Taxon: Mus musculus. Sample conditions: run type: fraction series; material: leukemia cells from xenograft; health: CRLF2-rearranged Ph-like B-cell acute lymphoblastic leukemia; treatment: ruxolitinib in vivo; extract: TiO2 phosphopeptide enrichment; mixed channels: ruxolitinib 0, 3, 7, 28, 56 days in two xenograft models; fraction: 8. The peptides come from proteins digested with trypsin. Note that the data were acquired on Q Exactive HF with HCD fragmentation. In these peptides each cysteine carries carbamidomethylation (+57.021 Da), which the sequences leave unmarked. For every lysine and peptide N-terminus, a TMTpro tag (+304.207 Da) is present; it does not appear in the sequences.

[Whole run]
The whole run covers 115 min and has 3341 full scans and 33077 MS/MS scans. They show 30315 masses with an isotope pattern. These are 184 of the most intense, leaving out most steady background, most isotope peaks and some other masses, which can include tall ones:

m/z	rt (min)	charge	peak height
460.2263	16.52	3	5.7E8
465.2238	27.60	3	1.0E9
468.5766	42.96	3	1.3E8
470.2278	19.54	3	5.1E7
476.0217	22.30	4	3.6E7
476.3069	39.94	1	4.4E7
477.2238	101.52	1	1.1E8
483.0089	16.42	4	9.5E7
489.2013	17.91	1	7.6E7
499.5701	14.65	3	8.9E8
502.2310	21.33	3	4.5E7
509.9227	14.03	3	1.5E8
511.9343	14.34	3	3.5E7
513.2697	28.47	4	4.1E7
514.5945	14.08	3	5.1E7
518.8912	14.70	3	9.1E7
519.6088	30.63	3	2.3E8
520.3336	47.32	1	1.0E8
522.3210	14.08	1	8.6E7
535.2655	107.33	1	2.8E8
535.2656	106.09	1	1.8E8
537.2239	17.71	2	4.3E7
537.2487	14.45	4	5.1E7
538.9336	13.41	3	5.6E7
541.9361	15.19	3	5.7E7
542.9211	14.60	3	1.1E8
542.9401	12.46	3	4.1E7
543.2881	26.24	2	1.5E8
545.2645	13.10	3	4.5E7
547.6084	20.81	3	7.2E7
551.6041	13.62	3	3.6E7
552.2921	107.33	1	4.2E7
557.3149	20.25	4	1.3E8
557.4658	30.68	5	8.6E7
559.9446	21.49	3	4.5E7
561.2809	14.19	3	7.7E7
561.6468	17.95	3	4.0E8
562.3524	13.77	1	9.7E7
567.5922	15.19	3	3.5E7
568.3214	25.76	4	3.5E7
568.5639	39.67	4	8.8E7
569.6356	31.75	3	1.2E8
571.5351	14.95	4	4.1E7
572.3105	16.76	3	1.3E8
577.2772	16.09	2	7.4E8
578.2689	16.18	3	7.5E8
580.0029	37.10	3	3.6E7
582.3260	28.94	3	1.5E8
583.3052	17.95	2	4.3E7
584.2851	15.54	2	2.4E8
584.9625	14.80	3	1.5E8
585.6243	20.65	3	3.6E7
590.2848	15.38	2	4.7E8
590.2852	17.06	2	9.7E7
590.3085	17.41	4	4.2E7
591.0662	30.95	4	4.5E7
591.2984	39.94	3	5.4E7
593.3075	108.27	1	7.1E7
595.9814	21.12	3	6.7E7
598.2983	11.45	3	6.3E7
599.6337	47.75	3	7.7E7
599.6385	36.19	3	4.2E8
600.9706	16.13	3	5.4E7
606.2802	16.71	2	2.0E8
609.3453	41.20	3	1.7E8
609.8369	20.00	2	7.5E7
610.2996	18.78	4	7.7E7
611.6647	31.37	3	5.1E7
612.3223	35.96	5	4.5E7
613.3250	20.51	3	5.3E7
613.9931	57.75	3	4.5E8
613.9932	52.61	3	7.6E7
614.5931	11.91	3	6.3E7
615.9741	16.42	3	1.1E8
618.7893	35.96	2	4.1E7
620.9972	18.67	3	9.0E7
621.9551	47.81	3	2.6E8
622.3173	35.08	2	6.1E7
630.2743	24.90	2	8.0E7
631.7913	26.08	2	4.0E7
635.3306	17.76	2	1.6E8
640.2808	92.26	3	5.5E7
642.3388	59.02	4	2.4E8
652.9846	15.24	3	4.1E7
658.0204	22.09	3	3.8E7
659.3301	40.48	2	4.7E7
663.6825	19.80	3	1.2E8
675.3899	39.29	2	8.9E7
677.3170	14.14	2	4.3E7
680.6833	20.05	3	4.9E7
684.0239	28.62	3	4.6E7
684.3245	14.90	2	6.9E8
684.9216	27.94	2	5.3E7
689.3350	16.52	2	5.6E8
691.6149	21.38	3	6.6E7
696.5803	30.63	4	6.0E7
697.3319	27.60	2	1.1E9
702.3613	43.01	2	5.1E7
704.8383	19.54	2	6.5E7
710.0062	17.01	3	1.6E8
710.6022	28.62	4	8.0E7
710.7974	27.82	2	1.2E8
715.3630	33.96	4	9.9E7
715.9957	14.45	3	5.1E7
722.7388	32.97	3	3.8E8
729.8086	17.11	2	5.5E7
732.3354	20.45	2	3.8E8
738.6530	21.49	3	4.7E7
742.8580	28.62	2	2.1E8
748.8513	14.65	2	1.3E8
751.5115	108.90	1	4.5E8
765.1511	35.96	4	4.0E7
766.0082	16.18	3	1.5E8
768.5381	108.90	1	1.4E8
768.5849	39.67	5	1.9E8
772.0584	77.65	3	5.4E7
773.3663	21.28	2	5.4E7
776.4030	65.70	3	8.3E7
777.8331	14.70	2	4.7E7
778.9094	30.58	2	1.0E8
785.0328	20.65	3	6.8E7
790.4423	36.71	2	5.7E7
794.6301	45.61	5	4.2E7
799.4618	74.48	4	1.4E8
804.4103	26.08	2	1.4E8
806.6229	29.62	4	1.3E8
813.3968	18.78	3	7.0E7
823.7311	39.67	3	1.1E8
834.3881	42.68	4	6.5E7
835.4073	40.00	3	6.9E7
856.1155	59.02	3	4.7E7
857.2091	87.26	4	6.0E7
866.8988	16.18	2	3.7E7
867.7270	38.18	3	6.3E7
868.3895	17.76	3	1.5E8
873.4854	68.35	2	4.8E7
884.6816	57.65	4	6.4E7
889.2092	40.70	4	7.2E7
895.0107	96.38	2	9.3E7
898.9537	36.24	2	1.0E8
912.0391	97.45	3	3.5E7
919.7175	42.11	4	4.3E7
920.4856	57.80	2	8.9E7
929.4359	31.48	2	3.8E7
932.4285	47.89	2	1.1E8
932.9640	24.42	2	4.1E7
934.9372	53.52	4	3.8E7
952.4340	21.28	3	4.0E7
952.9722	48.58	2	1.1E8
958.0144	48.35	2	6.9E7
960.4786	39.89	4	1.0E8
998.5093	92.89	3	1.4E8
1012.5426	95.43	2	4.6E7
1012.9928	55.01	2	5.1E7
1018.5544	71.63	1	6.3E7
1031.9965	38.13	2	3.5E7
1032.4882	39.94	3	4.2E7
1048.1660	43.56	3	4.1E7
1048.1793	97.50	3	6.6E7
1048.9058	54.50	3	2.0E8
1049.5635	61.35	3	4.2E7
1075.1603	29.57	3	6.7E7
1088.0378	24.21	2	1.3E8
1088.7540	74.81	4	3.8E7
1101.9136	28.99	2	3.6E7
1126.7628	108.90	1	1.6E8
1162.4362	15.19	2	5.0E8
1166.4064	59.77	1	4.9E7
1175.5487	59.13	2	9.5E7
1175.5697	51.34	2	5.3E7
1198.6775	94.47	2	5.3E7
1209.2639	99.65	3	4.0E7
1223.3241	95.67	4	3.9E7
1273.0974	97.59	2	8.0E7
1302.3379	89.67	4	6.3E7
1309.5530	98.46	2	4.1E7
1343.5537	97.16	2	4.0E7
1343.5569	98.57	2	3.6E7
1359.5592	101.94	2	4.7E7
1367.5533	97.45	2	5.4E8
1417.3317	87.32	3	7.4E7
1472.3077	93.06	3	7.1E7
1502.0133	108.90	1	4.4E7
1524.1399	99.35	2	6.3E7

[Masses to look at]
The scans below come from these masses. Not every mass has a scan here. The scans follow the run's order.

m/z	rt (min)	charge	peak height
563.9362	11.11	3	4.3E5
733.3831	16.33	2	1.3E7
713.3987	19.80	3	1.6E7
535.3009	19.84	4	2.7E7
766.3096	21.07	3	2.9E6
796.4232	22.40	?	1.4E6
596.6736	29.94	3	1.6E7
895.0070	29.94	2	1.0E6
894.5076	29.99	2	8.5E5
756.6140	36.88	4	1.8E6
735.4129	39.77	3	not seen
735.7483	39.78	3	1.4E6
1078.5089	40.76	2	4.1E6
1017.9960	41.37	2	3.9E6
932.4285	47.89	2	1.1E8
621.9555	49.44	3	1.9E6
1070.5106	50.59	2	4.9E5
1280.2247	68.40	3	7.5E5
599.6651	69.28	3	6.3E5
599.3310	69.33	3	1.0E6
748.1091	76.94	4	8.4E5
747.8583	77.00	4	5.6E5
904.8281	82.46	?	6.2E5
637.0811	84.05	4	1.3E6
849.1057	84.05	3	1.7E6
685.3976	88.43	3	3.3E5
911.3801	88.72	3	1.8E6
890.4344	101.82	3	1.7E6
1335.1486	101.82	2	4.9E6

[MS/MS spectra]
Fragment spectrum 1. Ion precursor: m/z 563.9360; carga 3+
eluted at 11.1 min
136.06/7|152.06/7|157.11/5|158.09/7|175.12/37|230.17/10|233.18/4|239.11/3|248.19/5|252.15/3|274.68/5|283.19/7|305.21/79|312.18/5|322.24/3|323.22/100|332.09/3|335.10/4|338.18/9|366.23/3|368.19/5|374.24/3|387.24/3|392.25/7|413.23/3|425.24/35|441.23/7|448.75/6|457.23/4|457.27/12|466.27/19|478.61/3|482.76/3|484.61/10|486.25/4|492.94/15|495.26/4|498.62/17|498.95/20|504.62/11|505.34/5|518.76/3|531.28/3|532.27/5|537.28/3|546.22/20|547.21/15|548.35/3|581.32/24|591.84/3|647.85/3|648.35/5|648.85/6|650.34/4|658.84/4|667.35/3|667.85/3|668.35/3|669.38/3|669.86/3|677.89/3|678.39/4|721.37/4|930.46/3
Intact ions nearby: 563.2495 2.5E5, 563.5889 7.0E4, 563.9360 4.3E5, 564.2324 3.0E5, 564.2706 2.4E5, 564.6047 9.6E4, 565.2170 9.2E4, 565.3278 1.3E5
ID: SRS(+79.97)RAS(+79.97)PATHR
Est. probability: 98%
Identified fragments: cleaved tag = 305.21; y_1+ = 175.12; y_5+ = 581.32; y_1-NH3+ = 158.09; b_1+ = 392.25; y_2+ = 312.18; y_1-H2O+ = 157.11; b_2++ = 274.68; y_7-H3PO4+ = 721.37; y_6-H3PO4+ = 650.34; p-H3PO4+++ = 531.28; y_3+ = 413.23; b_2+ = 548.35; b_4-H3PO4++ = 387.24

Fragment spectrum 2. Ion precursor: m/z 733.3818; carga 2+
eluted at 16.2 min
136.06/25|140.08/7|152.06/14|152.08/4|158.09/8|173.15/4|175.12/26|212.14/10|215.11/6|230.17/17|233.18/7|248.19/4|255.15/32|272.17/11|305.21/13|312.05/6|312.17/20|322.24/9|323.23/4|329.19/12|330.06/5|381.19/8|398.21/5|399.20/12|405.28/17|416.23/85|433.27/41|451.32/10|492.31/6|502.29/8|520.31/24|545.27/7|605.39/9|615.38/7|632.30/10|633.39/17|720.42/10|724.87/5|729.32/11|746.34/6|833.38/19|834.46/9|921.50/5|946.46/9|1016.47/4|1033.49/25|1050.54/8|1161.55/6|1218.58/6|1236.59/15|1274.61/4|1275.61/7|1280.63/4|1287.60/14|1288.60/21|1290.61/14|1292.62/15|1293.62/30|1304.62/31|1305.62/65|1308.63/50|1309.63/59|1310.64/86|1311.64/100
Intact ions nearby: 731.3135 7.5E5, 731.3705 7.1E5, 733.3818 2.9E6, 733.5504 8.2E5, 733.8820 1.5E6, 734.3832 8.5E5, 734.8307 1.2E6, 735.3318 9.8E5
ID: QSISNSESGPR
Est. probability: 99%
Identified fragments: y_4+ = 416.23; b_1+ = 433.27; y_2-NH3+ = 255.15; y_1+ = 175.12; y_10+ = 1033.49; b_2+ = 520.31; y_3-NH3+ = 312.17; y_8+ = 833.38; b_3+ = 633.39; a_1+ = 405.28; cleaved tag = 305.21; y_3+ = 329.19; y_4-NH3+ = 399.20; y_7-NH3+ = 729.32; y_2+ = 272.17; y_6+ = 632.30; b_4+ = 720.42; y_9+ = 946.46; b_5+ = 834.46; a_3+ = 605.39; b_7+ = 1050.54; b_2-H2O+ = 502.29; y_1-NH3+ = 158.09; b_3-H2O+ = 615.38; y_5+ = 545.27; y_7+ = 746.34; a_2+ = 492.31; y_4-H2O+ = 398.21; p-NH3++ = 724.87; b_6+ = 921.50; y_10-NH3+ = 1016.47

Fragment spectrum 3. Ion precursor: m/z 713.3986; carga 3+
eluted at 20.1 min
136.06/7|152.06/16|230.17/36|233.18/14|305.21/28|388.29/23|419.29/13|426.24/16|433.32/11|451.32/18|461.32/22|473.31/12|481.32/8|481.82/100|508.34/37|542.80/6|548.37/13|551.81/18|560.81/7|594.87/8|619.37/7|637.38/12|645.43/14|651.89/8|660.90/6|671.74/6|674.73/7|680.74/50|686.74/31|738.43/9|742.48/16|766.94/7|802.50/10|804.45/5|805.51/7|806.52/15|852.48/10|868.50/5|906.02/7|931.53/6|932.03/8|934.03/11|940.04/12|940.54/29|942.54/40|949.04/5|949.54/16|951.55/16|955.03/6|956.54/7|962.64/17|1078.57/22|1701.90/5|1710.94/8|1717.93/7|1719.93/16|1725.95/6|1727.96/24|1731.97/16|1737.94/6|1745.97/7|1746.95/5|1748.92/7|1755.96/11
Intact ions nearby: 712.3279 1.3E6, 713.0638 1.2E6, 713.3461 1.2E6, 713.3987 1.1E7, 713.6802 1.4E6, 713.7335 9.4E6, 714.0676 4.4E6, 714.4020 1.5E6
ID: RKS(+79.97)PENTEGK
Est. probability: 99%
Identified fragments: b_3-H3PO4++ = 481.82; p-H3PO4+++ = 680.74; y_2+ = 508.34; cleaved tag = 305.21; y_7+ = 1078.57; b_1+ = 461.32; y_1+ = 451.32; b_3-H3PO4+ = 962.64; y_3+ = 637.38; y_5+ = 852.48; y_4+ = 738.43; b_6-H3PO4++ = 651.89; b_5-H3PO4++ = 594.87; b_8-H3PO4++ = 766.94; y_3-H2O+ = 619.37

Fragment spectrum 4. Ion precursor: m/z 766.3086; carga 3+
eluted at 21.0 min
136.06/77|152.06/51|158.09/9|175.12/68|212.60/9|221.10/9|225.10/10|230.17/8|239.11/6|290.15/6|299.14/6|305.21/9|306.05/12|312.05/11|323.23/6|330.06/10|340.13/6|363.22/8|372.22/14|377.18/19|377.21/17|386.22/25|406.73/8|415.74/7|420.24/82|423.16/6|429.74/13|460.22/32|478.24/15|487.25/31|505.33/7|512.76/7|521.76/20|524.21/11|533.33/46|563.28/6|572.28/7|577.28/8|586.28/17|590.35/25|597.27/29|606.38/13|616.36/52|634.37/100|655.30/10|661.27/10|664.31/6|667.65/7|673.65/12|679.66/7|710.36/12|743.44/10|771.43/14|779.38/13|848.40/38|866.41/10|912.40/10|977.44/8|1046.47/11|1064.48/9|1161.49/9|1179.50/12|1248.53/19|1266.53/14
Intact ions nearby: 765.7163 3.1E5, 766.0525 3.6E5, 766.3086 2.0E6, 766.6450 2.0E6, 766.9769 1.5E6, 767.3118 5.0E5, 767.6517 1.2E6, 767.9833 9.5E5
ID: DLTHSDS(+79.97)ESS(+79.97)LHM(+15.99)SDR
Est. probability: 60%
Competing matches: DLTHSDS(+79.97)ES(+79.97)SLHM(+15.99)SDR - 30%; DLTHS(+79.97)DSESS(+79.97)LHM(+15.99)SDR - 5%
Identified fragments (best match): b_3+ = 634.37; b_1+ = 420.24; y_1+ = 175.12; b_3-H2O+ = 616.36; b_2+ = 533.33; y_4-CH4SO+ = 460.22; b_6++ = 487.25; y_5-CH4SO+ = 597.27; b_4++ = 386.22; b_7-H3PO4++ = 521.76; y_3+ = 377.18; b_8-H3PO4++ = 586.28; b_4-H2O++ = 377.21; b_6-H2O++ = 478.24; b_4+ = 771.43; a_3+ = 606.38; b_5++ = 429.74; y_6-CH4SO+ = 710.36; y_4+ = 524.21; int(HS) = 225.10; y_5+ = 661.27; a_4+ = 743.44; y_1-NH3+ = 158.09; cleaved tag = 305.21; int(TH-H2O) = 221.10; a_2+ = 505.33; int(HSD) = 340.13; int(TH) = 239.11; y_2+ = 290.15

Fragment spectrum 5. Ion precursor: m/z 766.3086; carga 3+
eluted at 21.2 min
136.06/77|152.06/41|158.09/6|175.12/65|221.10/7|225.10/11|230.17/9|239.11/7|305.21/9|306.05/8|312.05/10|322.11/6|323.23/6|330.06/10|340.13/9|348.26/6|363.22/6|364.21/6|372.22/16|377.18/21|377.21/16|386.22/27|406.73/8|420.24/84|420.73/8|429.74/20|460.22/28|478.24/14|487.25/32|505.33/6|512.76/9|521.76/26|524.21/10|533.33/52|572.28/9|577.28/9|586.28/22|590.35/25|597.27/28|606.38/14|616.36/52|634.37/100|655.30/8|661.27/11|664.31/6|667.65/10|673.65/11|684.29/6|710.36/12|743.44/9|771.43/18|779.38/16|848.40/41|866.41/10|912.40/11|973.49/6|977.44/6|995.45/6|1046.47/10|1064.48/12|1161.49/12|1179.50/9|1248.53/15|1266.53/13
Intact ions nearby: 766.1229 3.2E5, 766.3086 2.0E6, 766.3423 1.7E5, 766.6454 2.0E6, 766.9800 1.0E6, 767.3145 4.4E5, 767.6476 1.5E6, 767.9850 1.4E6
ID: DLTHSDS(+79.97)ESS(+79.97)LHM(+15.99)SDR
Est. probability: 65%
Competing matches: DLTHSDS(+79.97)ES(+79.97)SLHM(+15.99)SDR - 30%
Identified fragments (best match): b_3+ = 634.37; b_1+ = 420.24; y_1+ = 175.12; b_2+ = 533.33; b_3-H2O+ = 616.36; b_6++ = 487.25; y_5-CH4SO+ = 597.27; y_4-CH4SO+ = 460.22; b_4++ = 386.22; b_7-H3PO4++ = 521.76; b_8-H3PO4++ = 586.28; y_3+ = 377.18; b_5++ = 429.74; b_4+ = 771.43; b_4-H2O++ = 377.21; a_3+ = 606.38; b_6-H2O++ = 478.24; y_6-CH4SO+ = 710.36; y_5+ = 661.27; int(HS) = 225.10; y_4+ = 524.21; int(HSD) = 340.13; cleaved tag = 305.21; a_4+ = 743.44; b_5-H2O++ = 420.73; int(TH) = 239.11; int(TH-H2O) = 221.10; int(HSD-H2O) = 322.11; y_1-NH3+ = 158.09; a_2+ = 505.33; b_6+ = 973.49

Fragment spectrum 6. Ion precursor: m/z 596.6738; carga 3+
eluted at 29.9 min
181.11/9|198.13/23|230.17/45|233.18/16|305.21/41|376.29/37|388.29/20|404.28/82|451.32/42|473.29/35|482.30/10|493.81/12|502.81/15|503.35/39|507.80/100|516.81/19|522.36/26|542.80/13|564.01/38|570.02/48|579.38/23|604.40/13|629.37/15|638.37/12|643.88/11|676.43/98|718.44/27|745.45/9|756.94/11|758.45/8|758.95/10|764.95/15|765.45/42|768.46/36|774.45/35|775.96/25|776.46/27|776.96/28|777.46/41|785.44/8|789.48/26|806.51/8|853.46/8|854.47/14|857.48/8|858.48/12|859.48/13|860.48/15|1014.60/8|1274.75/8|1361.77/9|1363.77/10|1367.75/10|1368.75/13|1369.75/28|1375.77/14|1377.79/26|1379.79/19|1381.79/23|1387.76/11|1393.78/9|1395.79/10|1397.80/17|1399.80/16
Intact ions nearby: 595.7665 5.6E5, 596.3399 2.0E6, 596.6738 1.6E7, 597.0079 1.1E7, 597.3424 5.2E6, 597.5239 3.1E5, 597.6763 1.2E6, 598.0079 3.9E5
ID: VVTNARS(+79.97)PGAK
Est. probability: 99%
Identified fragments: b_7-H3PO4++ = 507.80; y_4+ = 676.43; b_1+ = 404.28; y_1+ = 451.32; cleaved tag = 305.21; b_2+ = 503.35; p-H3PO4+++ = 564.01; a_1+ = 376.29; b_6++ = 473.29; b_4+ = 718.44; b_5+ = 789.48; y_2+ = 522.36; y_3+ = 579.38; b_3+ = 604.40; y_10-H3PO4++ = 643.88; y_5-H3PO4+ = 745.45; b_7-H3PO4+ = 1014.60

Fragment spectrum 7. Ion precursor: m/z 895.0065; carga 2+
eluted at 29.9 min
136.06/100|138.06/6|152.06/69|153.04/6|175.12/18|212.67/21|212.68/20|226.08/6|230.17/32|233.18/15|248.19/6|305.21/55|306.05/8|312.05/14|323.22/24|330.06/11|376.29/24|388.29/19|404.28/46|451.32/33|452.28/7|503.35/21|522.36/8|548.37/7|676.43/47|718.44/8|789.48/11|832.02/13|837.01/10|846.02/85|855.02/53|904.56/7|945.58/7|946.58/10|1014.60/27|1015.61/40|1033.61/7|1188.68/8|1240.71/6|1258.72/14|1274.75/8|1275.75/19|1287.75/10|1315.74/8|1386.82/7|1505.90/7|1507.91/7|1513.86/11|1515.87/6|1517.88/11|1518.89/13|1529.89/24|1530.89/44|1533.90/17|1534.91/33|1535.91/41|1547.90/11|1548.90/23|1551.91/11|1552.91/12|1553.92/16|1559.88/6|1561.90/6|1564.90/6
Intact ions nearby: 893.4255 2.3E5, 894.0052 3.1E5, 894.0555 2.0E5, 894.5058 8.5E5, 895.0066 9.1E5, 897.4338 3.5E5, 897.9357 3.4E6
ID: VVTNARS(+79.97)PGAK via the M+1 peak
Est. probability: 99%
Identified fragments: cleaved tag = 305.21; y_4+ = 676.43; b_1+ = 404.28; b_7-H3PO4+ 13C = 1015.61; y_1+ = 451.32; b_7-H3PO4+ = 1014.60; a_1+ = 376.29; b_2+ = 503.35; b_5+ = 789.48; b_6+ 13C = 946.58; b_4+ = 718.44; y_2+ = 522.36; b_6+ = 945.58

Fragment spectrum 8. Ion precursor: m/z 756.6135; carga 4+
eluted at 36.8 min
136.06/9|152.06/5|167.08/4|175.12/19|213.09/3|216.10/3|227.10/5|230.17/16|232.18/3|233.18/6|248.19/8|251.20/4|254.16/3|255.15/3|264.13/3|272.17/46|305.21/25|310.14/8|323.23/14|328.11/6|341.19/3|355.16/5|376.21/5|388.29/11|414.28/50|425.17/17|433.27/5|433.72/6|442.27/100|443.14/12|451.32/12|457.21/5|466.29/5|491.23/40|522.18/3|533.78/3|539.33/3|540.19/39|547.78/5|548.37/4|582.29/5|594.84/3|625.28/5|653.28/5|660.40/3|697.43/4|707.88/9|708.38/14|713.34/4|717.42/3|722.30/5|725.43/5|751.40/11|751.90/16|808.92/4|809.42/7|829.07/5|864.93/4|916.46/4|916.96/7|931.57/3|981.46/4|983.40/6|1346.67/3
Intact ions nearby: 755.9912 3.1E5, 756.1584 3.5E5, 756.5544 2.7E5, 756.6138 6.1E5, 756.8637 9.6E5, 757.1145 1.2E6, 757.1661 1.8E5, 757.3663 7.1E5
ID: HPPDDDLSQDSPEQEASKS(+79.97)PR
Est. probability: 95%
Identified fragments: b_1+ = 442.27; a_1+ = 414.28; y_2+ = 272.17; b_6++ = 491.23; int(PPDDD) = 540.19; cleaved tag = 305.21; y_1+ = 175.12; int(PPDD) = 425.17; y_10-H3PO4++ 13C = 708.38; int(PDDD) = 443.14; b_4+ = 751.40; y_10-H3PO4++ = 707.88; int(PPD) = 310.14; y_12-H3PO4++ 13C = 809.42; y_14-H3PO4++ 13C = 916.96; b_5++ = 433.72; int(PDD) = 328.11; y_6-H3PO4++ = 466.29; b_7++ = 547.78; b_8-H2O++ = 582.29; int(PE) = 227.10; int(PPDDDL) = 653.28; int(PEQ) = 355.16; b_4++ = 376.21; y_12-H3PO4++ = 808.92; y_14-H3PO4++ = 916.46; b_6+ = 981.46; y_2-NH3+ = 255.15; y_6-H3PO4+ = 931.57; y_8-H3PO4++ = 594.84; int(PD) = 213.09; int(SQ) = 216.10; y_2-H2O+ = 254.16; b_2+ = 539.33; y_3-H3PO4+ = 341.19

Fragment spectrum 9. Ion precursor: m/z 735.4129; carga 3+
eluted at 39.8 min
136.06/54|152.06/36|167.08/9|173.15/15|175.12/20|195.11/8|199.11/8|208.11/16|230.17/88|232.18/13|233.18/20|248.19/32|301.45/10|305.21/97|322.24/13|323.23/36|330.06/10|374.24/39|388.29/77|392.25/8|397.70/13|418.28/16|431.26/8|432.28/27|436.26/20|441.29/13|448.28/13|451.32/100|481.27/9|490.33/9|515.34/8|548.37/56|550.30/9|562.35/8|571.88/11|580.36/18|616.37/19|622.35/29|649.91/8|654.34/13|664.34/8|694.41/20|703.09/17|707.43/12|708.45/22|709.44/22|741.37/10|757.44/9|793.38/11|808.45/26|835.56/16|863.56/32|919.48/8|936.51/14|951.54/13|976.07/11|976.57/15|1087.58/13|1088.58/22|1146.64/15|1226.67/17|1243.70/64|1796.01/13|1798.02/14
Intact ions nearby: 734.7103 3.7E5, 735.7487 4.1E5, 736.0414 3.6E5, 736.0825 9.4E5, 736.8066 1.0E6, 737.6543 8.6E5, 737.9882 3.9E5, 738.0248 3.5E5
ID: S(+79.97)GKPPLQNNEK
Est. probability: 99%
Identified fragments: y_1+ = 451.32; cleaved tag = 305.21; y_8+ = 1243.70; b_3-H3PO4+ = 863.56; y_8++ = 622.35; b_3-H3PO4++ = 432.28; y_4+ = 808.45; y_3+ = 694.41; int(PPLQ) = 436.26; y_2+ = 580.36; y_8-NH3+ = 1226.67; y_7+ = 1146.64; y_5+ = 936.51; b_3++ = 481.27; int(PPLQN) = 550.30; int(PPLQNN) = 664.34; y_2-H2O+ = 562.35; y_5-NH3+ = 919.48; b_7-H3PO4++ = 649.91; b_2-H3PO4+ = 431.26

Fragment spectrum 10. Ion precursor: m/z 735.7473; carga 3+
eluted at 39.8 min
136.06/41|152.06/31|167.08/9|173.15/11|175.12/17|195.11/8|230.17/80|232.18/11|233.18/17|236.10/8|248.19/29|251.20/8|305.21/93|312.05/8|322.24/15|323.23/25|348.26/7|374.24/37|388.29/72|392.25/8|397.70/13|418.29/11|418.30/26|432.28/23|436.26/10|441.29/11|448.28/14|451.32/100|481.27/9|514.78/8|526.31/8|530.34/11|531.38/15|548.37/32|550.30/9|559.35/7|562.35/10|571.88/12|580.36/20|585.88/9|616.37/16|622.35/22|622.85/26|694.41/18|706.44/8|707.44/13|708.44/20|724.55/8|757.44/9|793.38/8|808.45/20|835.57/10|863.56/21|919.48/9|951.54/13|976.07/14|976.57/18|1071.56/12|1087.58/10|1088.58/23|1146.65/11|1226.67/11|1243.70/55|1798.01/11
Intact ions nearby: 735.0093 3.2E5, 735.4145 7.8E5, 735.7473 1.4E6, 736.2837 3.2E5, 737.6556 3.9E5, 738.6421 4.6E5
ID: S(+79.97)GKPPLQNNEK via the M+1 peak
Est. probability: 99%
Identified fragments: y_1+ = 451.32; cleaved tag = 305.21; y_8+ = 1243.70; y_8++ 13C = 622.85; b_3-H3PO4++ = 432.28; y_8++ = 622.35; b_3-H3PO4+ = 863.56; y_2+ = 580.36; y_4+ = 808.45; y_3+ = 694.41; y_7+ = 1146.65; y_8-NH3+ = 1226.67; y_2-H2O+ = 562.35; int(PPLQ) = 436.26; b_6-H3PO4++ = 585.88; y_5-NH3+ = 919.48; int(PPLQN) = 550.30; b_3++ = 481.27

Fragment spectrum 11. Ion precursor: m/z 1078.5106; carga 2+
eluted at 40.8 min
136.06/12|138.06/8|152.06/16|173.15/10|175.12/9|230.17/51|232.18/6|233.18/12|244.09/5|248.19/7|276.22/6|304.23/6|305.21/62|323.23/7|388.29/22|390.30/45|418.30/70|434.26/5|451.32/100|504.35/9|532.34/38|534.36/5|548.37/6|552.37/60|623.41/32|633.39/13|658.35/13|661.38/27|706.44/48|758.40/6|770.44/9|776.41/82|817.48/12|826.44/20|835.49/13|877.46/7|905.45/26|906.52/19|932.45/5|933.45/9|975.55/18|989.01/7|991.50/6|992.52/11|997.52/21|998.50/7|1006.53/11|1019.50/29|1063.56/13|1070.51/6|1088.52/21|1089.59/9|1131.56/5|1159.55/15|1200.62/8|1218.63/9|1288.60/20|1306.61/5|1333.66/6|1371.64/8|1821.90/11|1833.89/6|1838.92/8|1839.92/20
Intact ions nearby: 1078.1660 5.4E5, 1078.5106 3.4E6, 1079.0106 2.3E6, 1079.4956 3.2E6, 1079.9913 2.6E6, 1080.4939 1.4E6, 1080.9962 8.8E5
ID: LNEDENS(+79.97)AEM(+15.99)ATK
Est. probability: 99%
Identified fragments: y_1+ = 451.32; b_4+ = 776.41; b_1+ = 418.30; cleaved tag = 305.21; y_2+ = 552.37; y_4-CH4SO+ = 706.44; a_1+ = 390.30; b_2+ = 532.34; y_3+ = 623.41; b_6+ = 1019.50; b_3+ = 661.38; b_5+ = 905.45; b_7-H3PO4+ = 1088.52; b_9-H3PO4+ = 1288.60; y_6-CH4SO+ = 906.52; b_8-H3PO4+ = 1159.55; a_3+ = 633.39; y_5-CH4SO+ = 835.49; a_2+ = 504.35; y_4+ = 770.44; a_5+ = 877.46; a_6+ = 991.50; b_4-H2O+ = 758.40; y_2-H2O+ = 534.36; int(NE) = 244.09

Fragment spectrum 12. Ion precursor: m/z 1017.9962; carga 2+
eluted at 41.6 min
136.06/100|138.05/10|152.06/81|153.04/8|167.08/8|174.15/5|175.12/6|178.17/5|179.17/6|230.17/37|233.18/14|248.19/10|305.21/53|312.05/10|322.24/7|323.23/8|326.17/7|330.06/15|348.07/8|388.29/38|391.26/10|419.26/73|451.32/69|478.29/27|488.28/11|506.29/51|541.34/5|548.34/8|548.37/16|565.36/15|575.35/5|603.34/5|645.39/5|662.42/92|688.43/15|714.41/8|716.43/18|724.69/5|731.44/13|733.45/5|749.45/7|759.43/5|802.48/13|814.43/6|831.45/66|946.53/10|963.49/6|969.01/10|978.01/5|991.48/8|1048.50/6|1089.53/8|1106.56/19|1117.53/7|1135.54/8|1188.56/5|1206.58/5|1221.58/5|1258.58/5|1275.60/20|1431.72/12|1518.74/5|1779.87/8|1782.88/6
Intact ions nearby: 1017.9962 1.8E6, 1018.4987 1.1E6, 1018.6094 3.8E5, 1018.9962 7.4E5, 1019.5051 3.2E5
ID: NSPLDCGSAS(+79.97)PNK
Est. probability: 99%
Identified fragments: y_3+ = 662.42; b_1+ = 419.26; y_1+ = 451.32; b_5+ = 831.45; cleaved tag = 305.21; b_2+ = 506.29; a_2+ = 478.29; b_10-H3PO4+ = 1275.60; y_8-H3PO4+ = 1106.56; b_4+ = 716.43; a_4+ = 688.43; y_2+ = 565.36; y_5-H3PO4+ = 802.48; y_4-H3PO4+ = 731.44; y_11-H3PO4+ = 1431.72; b_2-H2O+ = 488.28; a_1+ = 391.26; p-H3PO4++ = 969.01; y_7-H3PO4+ = 946.53; y_2-NH3+ = 548.34; b_8+ = 1135.54; b_6+ = 991.48; b_8-H2O+ = 1117.53; int(PLD) = 326.17; b_7+ = 1048.50; b_5-NH3+ = 814.43; a_6+ = 963.49; b_9+ = 1206.58; y_9-H3PO4+ = 1221.58; y_3-NH3+ = 645.39; y_12-H3PO4+ = 1518.74; a_3+ = 575.35; b_3+ = 603.34; b_9-H2O+ = 1188.56

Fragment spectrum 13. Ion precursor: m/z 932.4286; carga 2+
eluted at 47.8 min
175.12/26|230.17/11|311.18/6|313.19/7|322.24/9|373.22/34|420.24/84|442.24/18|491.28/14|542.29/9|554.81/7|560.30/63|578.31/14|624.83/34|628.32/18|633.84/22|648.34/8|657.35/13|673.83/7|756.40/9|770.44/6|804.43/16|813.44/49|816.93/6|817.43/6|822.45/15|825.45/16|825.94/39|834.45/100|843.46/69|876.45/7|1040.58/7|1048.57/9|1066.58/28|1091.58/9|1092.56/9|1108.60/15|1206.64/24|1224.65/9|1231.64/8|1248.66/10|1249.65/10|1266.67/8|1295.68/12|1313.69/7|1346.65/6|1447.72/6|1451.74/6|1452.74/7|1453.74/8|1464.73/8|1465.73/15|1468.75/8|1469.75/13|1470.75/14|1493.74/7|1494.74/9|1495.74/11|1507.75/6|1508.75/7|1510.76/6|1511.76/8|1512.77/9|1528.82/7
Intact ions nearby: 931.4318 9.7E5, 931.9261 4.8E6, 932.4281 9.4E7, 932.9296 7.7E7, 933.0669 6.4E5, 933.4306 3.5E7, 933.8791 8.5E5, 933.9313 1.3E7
ID: DAS(+79.97)PINRWS(+79.97)PTR
Est. probability: 60%
Competing matches: DAS(+79.97)PINRWSPT(+79.97)R - 35%
Identified fragments (best match): b_1+ = 420.24; b_3-H3PO4+ = 560.30; y_3+ = 373.22; y_1+ = 175.12; y_4-H3PO4+ = 442.24; y_5-H3PO4+ = 628.32; y_9-H3PO4+ = 1108.60; b_2+ = 491.28; b_4-H3PO4+ = 657.35; y_11-H3PO4++ = 673.83; b_7-H3PO4+ = 1040.58; y_9-H3PO4++ = 554.81; b_5-H3PO4+ = 770.44; y_11-H3PO4+ = 1346.65

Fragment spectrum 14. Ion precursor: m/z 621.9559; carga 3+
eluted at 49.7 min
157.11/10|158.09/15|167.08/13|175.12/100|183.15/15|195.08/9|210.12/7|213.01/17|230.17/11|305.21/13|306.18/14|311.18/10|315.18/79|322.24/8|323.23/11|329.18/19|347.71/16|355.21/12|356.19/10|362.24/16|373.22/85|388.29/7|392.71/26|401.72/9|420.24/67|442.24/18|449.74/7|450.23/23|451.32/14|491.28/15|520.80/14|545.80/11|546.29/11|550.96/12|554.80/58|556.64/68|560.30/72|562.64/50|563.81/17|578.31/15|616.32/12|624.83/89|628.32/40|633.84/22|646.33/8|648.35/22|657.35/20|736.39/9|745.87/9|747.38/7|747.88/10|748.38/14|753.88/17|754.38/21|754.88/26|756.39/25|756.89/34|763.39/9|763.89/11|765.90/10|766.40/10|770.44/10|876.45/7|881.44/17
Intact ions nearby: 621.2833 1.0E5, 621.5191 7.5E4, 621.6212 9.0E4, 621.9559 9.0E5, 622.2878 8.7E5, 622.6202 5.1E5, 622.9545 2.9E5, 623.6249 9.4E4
ID: DAS(+79.97)PINRWS(+79.97)PTR
Est. probability: 99%
Identified fragments: y_1+ = 175.12; y_3+ = 373.22; b_3-H3PO4+ = 560.30; b_1+ = 420.24; y_9-H3PO4++ = 554.80; y_5-H3PO4+ = 628.32; y_6-H3PO4++ = 392.71; b_4-H3PO4+ = 657.35; y_4-H3PO4+ = 442.24; y_1-NH3+ = 158.09; b_2+ = 491.28; b_7-H3PO4++ = 520.80; cleaved tag = 305.21; y_3-H2O+ = 355.21; y_1-H2O+ = 157.11; y_3-NH3+ = 356.19; b_5-H3PO4+ = 770.44; b_10-H3PO4++ = 745.87; y_7-H3PO4++ = 449.74

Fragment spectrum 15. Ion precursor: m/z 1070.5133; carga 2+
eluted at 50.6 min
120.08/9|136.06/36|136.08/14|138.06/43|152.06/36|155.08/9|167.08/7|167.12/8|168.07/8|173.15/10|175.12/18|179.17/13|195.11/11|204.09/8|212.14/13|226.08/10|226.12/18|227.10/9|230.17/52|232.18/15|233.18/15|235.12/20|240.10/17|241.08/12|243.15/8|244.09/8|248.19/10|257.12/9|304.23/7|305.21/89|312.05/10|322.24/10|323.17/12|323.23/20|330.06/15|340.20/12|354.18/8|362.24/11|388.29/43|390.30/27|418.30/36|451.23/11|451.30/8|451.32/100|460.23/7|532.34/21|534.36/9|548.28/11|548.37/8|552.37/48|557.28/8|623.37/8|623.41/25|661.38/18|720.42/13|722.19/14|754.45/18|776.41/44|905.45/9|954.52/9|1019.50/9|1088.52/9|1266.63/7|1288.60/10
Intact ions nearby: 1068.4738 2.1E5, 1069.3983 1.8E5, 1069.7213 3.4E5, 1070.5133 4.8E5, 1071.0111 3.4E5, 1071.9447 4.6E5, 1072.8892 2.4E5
Relative to scan 11, the neutral mass is about 15.99 Da lighter. Recurring here: scan 11's b_2+, b_3+, b_4+, b_5+, b_6+, y_1+, y_2+ and y_3+. Shifted by that mass: scan 11's y_4+ to 754.45.
ID: LNEDENS(+79.97)AEMATK
Est. probability: 99%
Identified fragments: y_1+ = 451.32; cleaved tag = 305.21; y_2+ = 552.37; b_4+ = 776.41; b_1+ = 418.30; a_1+ = 390.30; y_3+ = 623.41; b_2+ = 532.34; y_4+ = 754.45; b_3+ = 661.38; b_9-H3PO4+ = 1288.60; y_2-H2O+ = 534.36; b_5+ = 905.45; y_6+ = 954.52; b_6+ = 1019.50; b_7-H3PO4+ = 1088.52; y_9-H3PO4+ = 1266.63

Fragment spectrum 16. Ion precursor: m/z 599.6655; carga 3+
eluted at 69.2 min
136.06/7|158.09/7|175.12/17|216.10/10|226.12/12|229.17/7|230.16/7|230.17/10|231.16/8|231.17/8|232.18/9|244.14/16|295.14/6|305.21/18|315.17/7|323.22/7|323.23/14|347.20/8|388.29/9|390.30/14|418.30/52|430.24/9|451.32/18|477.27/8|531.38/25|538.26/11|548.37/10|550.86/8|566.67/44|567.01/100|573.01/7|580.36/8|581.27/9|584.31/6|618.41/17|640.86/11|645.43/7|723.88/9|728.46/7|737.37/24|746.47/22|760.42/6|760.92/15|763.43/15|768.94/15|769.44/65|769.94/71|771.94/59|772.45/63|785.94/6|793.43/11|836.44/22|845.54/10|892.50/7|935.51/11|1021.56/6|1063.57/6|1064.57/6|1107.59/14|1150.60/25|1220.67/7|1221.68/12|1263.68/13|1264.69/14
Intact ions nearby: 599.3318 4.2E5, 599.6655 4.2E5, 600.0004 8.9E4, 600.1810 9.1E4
ID: LLSQVVRPQES(+79.97)R via the M+1 peak
Est. probability: 99%
Identified fragments: p-H3PO4+++ 13C = 567.01; b_1+ = 418.30; p-H3PO4+++ = 566.67; b_2+ = 531.38; b_4+ = 746.47; cleaved tag = 305.21; y_1+ = 175.12; b_3+ = 618.41; y_2-H3PO4+ = 244.14; a_1+ = 390.30; y_11-H3PO4++ = 640.86; b_5+ = 845.54; y_9-NH3++ = 581.27; b_7++ = 550.86; int(SQV) = 315.17; y_1-NH3+ = 158.09; b_4-H2O+ = 728.46; y_10-H3PO4++ = 584.31

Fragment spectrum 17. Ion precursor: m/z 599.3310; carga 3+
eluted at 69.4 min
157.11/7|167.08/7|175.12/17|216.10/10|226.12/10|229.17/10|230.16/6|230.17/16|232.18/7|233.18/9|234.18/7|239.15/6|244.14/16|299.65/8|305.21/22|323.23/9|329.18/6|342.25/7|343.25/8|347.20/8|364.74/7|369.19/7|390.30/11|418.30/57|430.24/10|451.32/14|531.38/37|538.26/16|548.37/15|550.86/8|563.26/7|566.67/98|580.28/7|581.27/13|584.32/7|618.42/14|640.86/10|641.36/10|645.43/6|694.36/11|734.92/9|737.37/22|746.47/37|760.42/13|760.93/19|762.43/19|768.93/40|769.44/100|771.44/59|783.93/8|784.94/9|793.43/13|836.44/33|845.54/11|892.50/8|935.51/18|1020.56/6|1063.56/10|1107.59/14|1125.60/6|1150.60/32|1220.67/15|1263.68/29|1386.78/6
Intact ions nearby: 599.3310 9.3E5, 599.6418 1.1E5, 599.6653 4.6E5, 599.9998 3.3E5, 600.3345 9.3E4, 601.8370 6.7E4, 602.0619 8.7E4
ID: LLSQVVRPQES(+79.97)R
Est. probability: 99%
Identified fragments: p-H3PO4+++ = 566.67; b_1+ = 418.30; b_4+ = 746.47; b_2+ = 531.38; cleaved tag = 305.21; y_1+ = 175.12; y_2-H3PO4+ = 244.14; b_3+ = 618.42; b_5+ = 845.54; a_1+ = 390.30; y_11-H3PO4++ 13C = 641.36; y_11-H3PO4++ = 640.86; b_7++ = 550.86; y_5-H3PO4++ = 299.65; y_10-H3PO4++ = 584.32; y_1-H2O+ = 157.11; int(LSQ) = 329.18

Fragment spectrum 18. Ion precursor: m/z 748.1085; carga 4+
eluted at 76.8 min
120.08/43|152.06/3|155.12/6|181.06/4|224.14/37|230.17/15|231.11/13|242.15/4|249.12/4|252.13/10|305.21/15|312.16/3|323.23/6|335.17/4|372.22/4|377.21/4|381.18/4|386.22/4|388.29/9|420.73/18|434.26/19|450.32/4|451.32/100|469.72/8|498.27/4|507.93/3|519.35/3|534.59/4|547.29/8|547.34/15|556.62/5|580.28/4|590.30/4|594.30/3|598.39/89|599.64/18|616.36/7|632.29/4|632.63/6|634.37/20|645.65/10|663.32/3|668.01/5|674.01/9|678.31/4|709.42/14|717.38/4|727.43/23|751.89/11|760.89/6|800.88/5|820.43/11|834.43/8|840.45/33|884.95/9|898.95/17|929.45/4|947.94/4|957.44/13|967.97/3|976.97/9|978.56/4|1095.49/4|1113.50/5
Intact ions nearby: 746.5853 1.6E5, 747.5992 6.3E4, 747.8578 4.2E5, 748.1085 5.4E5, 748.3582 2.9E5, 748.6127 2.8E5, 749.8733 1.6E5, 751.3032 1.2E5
ID: ELSHS(+79.97)PPRENSFESS(+79.97)LEFK via the M+1 peak
Est. probability: 50%
Competing matches: ELSHS(+79.97)PPRENSFES(+79.97)SLEFK via the M+1 peak - 40%
Identified fragments (best match): y_1+ = 451.32; y_2+ = 598.39; immonium F = 120.08; b_5-H3PO4+ = 840.45; y_3+ = 727.43; b_3+ = 634.37; b_1+ = 434.26; b_5-H3PO4++ = 420.73; b_13-H3PO4++ = 898.95; b_2+ = 547.34; cleaved tag = 305.21; y_3-H2O+ = 709.42; b_5++ = 469.72; b_12-H3PO4++ = 834.43; b_3-H2O+ = 616.36; b_11-H3PO4++ = 760.89; b_13+++ 13C = 632.63; b_11-H2O++ = 800.88; b_4++ = 386.22; b_10-H3PO4++ = 717.38; b_13++ = 947.94; b_13+++ = 632.29; b_4-H2O++ = 377.21; a_2+ = 519.35; int(PPREN) = 594.30

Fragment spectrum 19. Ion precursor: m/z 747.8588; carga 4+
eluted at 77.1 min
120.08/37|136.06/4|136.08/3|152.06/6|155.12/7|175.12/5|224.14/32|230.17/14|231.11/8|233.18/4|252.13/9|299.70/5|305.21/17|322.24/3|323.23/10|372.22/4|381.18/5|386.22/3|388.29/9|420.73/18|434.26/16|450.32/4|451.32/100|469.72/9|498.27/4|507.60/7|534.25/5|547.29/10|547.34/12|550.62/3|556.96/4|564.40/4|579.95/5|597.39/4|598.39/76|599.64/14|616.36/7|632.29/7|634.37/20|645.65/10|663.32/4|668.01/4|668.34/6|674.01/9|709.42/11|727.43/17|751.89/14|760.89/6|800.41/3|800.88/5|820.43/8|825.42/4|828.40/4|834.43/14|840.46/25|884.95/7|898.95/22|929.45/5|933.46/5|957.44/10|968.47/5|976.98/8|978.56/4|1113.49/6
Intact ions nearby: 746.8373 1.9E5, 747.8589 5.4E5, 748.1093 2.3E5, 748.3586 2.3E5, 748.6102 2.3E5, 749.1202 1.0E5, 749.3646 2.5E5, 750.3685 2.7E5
ID: ELSHS(+79.97)PPRENSFESS(+79.97)LEFK
Est. probability: 50%
Competing matches: ELSHS(+79.97)PPRENSFES(+79.97)SLEFK - 50%
Identified fragments (best match): y_1+ = 451.32; y_2+ = 598.39; immonium F = 120.08; b_5-H3PO4+ = 840.46; b_13-H3PO4++ = 898.95; b_3+ = 634.37; b_5-H3PO4++ = 420.73; cleaved tag = 305.21; y_3+ = 727.43; b_1+ = 434.26; b_12-H3PO4++ = 834.43; b_2+ = 547.34; y_3-H2O+ = 709.42; b_5++ = 469.72; b_3-H2O+ = 616.36; b_13+++ = 632.29; b_11-H3PO4++ = 760.89; b_11-H2O++ = 800.88; y_2++ = 299.70; y_13-H2O++ = 968.47; b_4++ = 386.22

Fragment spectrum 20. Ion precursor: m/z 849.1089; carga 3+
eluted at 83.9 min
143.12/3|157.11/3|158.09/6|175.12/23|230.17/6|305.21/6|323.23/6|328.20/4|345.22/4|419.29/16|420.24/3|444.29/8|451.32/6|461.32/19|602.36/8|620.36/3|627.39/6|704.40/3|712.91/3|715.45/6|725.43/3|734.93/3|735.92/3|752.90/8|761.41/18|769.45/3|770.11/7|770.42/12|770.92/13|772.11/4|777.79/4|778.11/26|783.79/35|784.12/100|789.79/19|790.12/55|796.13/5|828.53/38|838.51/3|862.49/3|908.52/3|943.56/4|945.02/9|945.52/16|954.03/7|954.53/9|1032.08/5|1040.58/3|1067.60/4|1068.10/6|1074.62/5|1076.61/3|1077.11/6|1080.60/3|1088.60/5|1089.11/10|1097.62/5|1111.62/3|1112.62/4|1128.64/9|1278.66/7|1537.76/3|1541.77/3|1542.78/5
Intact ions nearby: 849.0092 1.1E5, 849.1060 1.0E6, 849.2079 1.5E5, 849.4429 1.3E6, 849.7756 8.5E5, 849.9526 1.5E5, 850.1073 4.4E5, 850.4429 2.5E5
ID: RPS(+79.97)ALS(+79.97)QGRGQDLLGTVGIR
Est. probability: 99%
Identified fragments: y_8+ = 828.53; y_1+ = 175.12; b_1+ = 461.32; y_11+ = 1128.64; y_4+ = 444.29; y_6+ = 602.36; y_1-NH3+ = 158.09; cleaved tag = 305.21; b_3-H3PO4+ = 627.39; y_7+ = 715.45; y_3-NH3+ = 328.20; y_9+ = 943.56; y_3+ = 345.22; y_1-H2O+ = 157.11; y_11-NH3+ = 1111.62

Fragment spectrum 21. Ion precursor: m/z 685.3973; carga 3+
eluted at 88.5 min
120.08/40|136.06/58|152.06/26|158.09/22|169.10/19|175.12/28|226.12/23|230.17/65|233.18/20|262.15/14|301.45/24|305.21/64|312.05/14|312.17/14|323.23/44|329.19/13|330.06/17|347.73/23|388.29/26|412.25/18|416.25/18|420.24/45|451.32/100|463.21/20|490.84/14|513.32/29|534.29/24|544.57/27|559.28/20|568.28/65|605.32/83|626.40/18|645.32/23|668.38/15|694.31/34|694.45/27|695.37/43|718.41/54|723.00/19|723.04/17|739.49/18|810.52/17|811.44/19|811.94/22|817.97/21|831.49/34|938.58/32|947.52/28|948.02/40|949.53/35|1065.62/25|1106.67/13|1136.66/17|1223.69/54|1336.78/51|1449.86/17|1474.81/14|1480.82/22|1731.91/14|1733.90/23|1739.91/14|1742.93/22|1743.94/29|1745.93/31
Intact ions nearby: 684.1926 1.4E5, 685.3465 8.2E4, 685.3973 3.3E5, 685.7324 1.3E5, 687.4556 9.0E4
ID: DNALLSAIEESRK
Est. probability: 99%
Identified fragments: y_1+ = 451.32; b_3+ = 605.32; cleaved tag = 305.21; b_4+ = 718.41; y_8+ = 1223.69; y_9+ = 1336.78; b_1+ = 420.24; b_5+ = 831.49; y_3+ = 694.45; y_6+ = 1065.62; b_2+ = 534.29; y_3++ = 347.73; y_12++ = 817.97; y_4++ = 412.25; y_7+ = 1136.66; y_10+ = 1449.86

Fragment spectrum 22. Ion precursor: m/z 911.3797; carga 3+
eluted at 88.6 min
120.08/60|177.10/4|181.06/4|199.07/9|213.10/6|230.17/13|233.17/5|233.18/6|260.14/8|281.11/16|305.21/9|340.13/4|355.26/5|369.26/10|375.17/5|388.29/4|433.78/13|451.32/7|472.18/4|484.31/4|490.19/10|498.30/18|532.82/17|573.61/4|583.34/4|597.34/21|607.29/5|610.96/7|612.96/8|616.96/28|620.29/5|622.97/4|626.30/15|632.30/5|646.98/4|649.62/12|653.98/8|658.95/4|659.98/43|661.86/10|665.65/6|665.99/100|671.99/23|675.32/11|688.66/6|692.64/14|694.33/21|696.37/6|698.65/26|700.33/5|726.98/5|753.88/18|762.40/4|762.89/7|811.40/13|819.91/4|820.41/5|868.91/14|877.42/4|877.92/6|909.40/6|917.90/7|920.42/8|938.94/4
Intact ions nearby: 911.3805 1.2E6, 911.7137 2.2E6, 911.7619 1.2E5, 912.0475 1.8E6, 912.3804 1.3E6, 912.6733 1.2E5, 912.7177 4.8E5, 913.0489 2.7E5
ID: KEES(+79.97)EES(+79.97)EDDMGFGLFD
Est. probability: 90%
Identified fragments: immonium F = 120.08; b_5-H3PO4++ = 597.34; b_3++ = 498.30; b_4-H3PO4++ = 532.82; y_2+ = 281.11; b_2++ = 433.78; b_1++ = 369.26; b_6-H3PO4++ = 661.86; cleaved tag = 305.21

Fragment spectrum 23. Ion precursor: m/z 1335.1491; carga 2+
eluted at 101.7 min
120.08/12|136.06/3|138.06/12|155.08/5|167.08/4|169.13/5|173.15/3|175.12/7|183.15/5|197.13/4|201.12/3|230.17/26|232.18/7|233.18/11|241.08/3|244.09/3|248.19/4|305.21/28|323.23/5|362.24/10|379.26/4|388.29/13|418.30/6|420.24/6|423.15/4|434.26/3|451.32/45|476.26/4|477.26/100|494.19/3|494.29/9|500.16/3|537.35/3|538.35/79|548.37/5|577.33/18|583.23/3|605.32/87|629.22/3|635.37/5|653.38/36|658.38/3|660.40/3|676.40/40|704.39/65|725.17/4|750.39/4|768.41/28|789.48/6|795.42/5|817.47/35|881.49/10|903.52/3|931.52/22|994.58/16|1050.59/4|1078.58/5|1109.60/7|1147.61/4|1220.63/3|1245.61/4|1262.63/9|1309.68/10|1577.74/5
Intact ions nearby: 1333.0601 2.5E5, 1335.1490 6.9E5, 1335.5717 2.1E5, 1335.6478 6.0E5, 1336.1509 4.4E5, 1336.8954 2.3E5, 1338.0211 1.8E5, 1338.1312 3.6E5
ID: GDQVLNFS(+79.97)DAEDLIDDSK
Est. probability: 99%
Identified fragments: b_2+ = 477.26; b_3+ = 605.32; y_2+ = 538.35; b_4+ = 704.39; y_1+ = 451.32; a_4+ = 676.40; y_3+ = 653.38; b_5+ = 817.47; cleaved tag = 305.21; y_4+ = 768.41; b_6+ = 931.52; a_3+ = 577.33; y_6+ = 994.58; immonium F = 120.08; y_9+ = 1309.68; y_5+ = 881.49; b_1+ = 362.24; b_9-H3PO4+ = 1262.63; y_7+ = 1109.60; a_5+ = 789.48; b_7+ = 1078.58; b_12-H3PO4+ = 1577.74; y_3-H2O+ = 635.37; a_7+ = 1050.59; b_8-H3PO4+ = 1147.61; y_4-H2O+ = 750.39; int(DQ) = 244.09; a_6+ = 903.52; y_8-H2O+ = 1220.63

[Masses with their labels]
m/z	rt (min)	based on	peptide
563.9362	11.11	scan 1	SRS(+79.97)RAS(+79.97)PATHR
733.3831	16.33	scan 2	QSISNSESGPR
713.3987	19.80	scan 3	RKS(+79.97)PENTEGK
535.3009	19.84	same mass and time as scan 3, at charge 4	RKS(+79.97)PENTEGK
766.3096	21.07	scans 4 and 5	DLTHSDS(+79.97)ESS(+79.97)LHM(+15.99)SDR (site uncertain)
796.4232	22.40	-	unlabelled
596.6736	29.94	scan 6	VVTNARS(+79.97)PGAK
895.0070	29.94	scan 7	VVTNARS(+79.97)PGAK via the M+1 peak
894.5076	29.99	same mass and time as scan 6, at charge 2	VVTNARS(+79.97)PGAK
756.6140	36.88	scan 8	HPPDDDLSQDSPEQEASKS(+79.97)PR
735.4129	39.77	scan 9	S(+79.97)GKPPLQNNEK
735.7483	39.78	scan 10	S(+79.97)GKPPLQNNEK via the M+1 peak
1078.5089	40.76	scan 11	LNEDENS(+79.97)AEM(+15.99)ATK
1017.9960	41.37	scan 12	NSPLDCGSAS(+79.97)PNK
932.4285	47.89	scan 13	DAS(+79.97)PINRWS(+79.97)PTR (site uncertain)
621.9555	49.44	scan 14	DAS(+79.97)PINRWS(+79.97)PTR
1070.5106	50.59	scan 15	LNEDENS(+79.97)AEMATK
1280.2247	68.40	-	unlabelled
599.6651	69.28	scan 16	LLSQVVRPQES(+79.97)R via the M+1 peak
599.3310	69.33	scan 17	LLSQVVRPQES(+79.97)R
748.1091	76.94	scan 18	ELSHS(+79.97)PPRENSFESS(+79.97)LEFK via the M+1 peak (site uncertain)
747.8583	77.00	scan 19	ELSHS(+79.97)PPRENSFESS(+79.97)LEFK (site uncertain)
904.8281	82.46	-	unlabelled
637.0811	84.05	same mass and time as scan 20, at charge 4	RPS(+79.97)ALS(+79.97)QGRGQDLLGTVGIR
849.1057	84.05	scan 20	RPS(+79.97)ALS(+79.97)QGRGQDLLGTVGIR
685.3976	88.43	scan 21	DNALLSAIEESRK
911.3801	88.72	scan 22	KEES(+79.97)EES(+79.97)EDDMGFGLFD
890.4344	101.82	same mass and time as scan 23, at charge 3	GDQVLNFS(+79.97)DAEDLIDDSK
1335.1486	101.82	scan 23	GDQVLNFS(+79.97)DAEDLIDDSK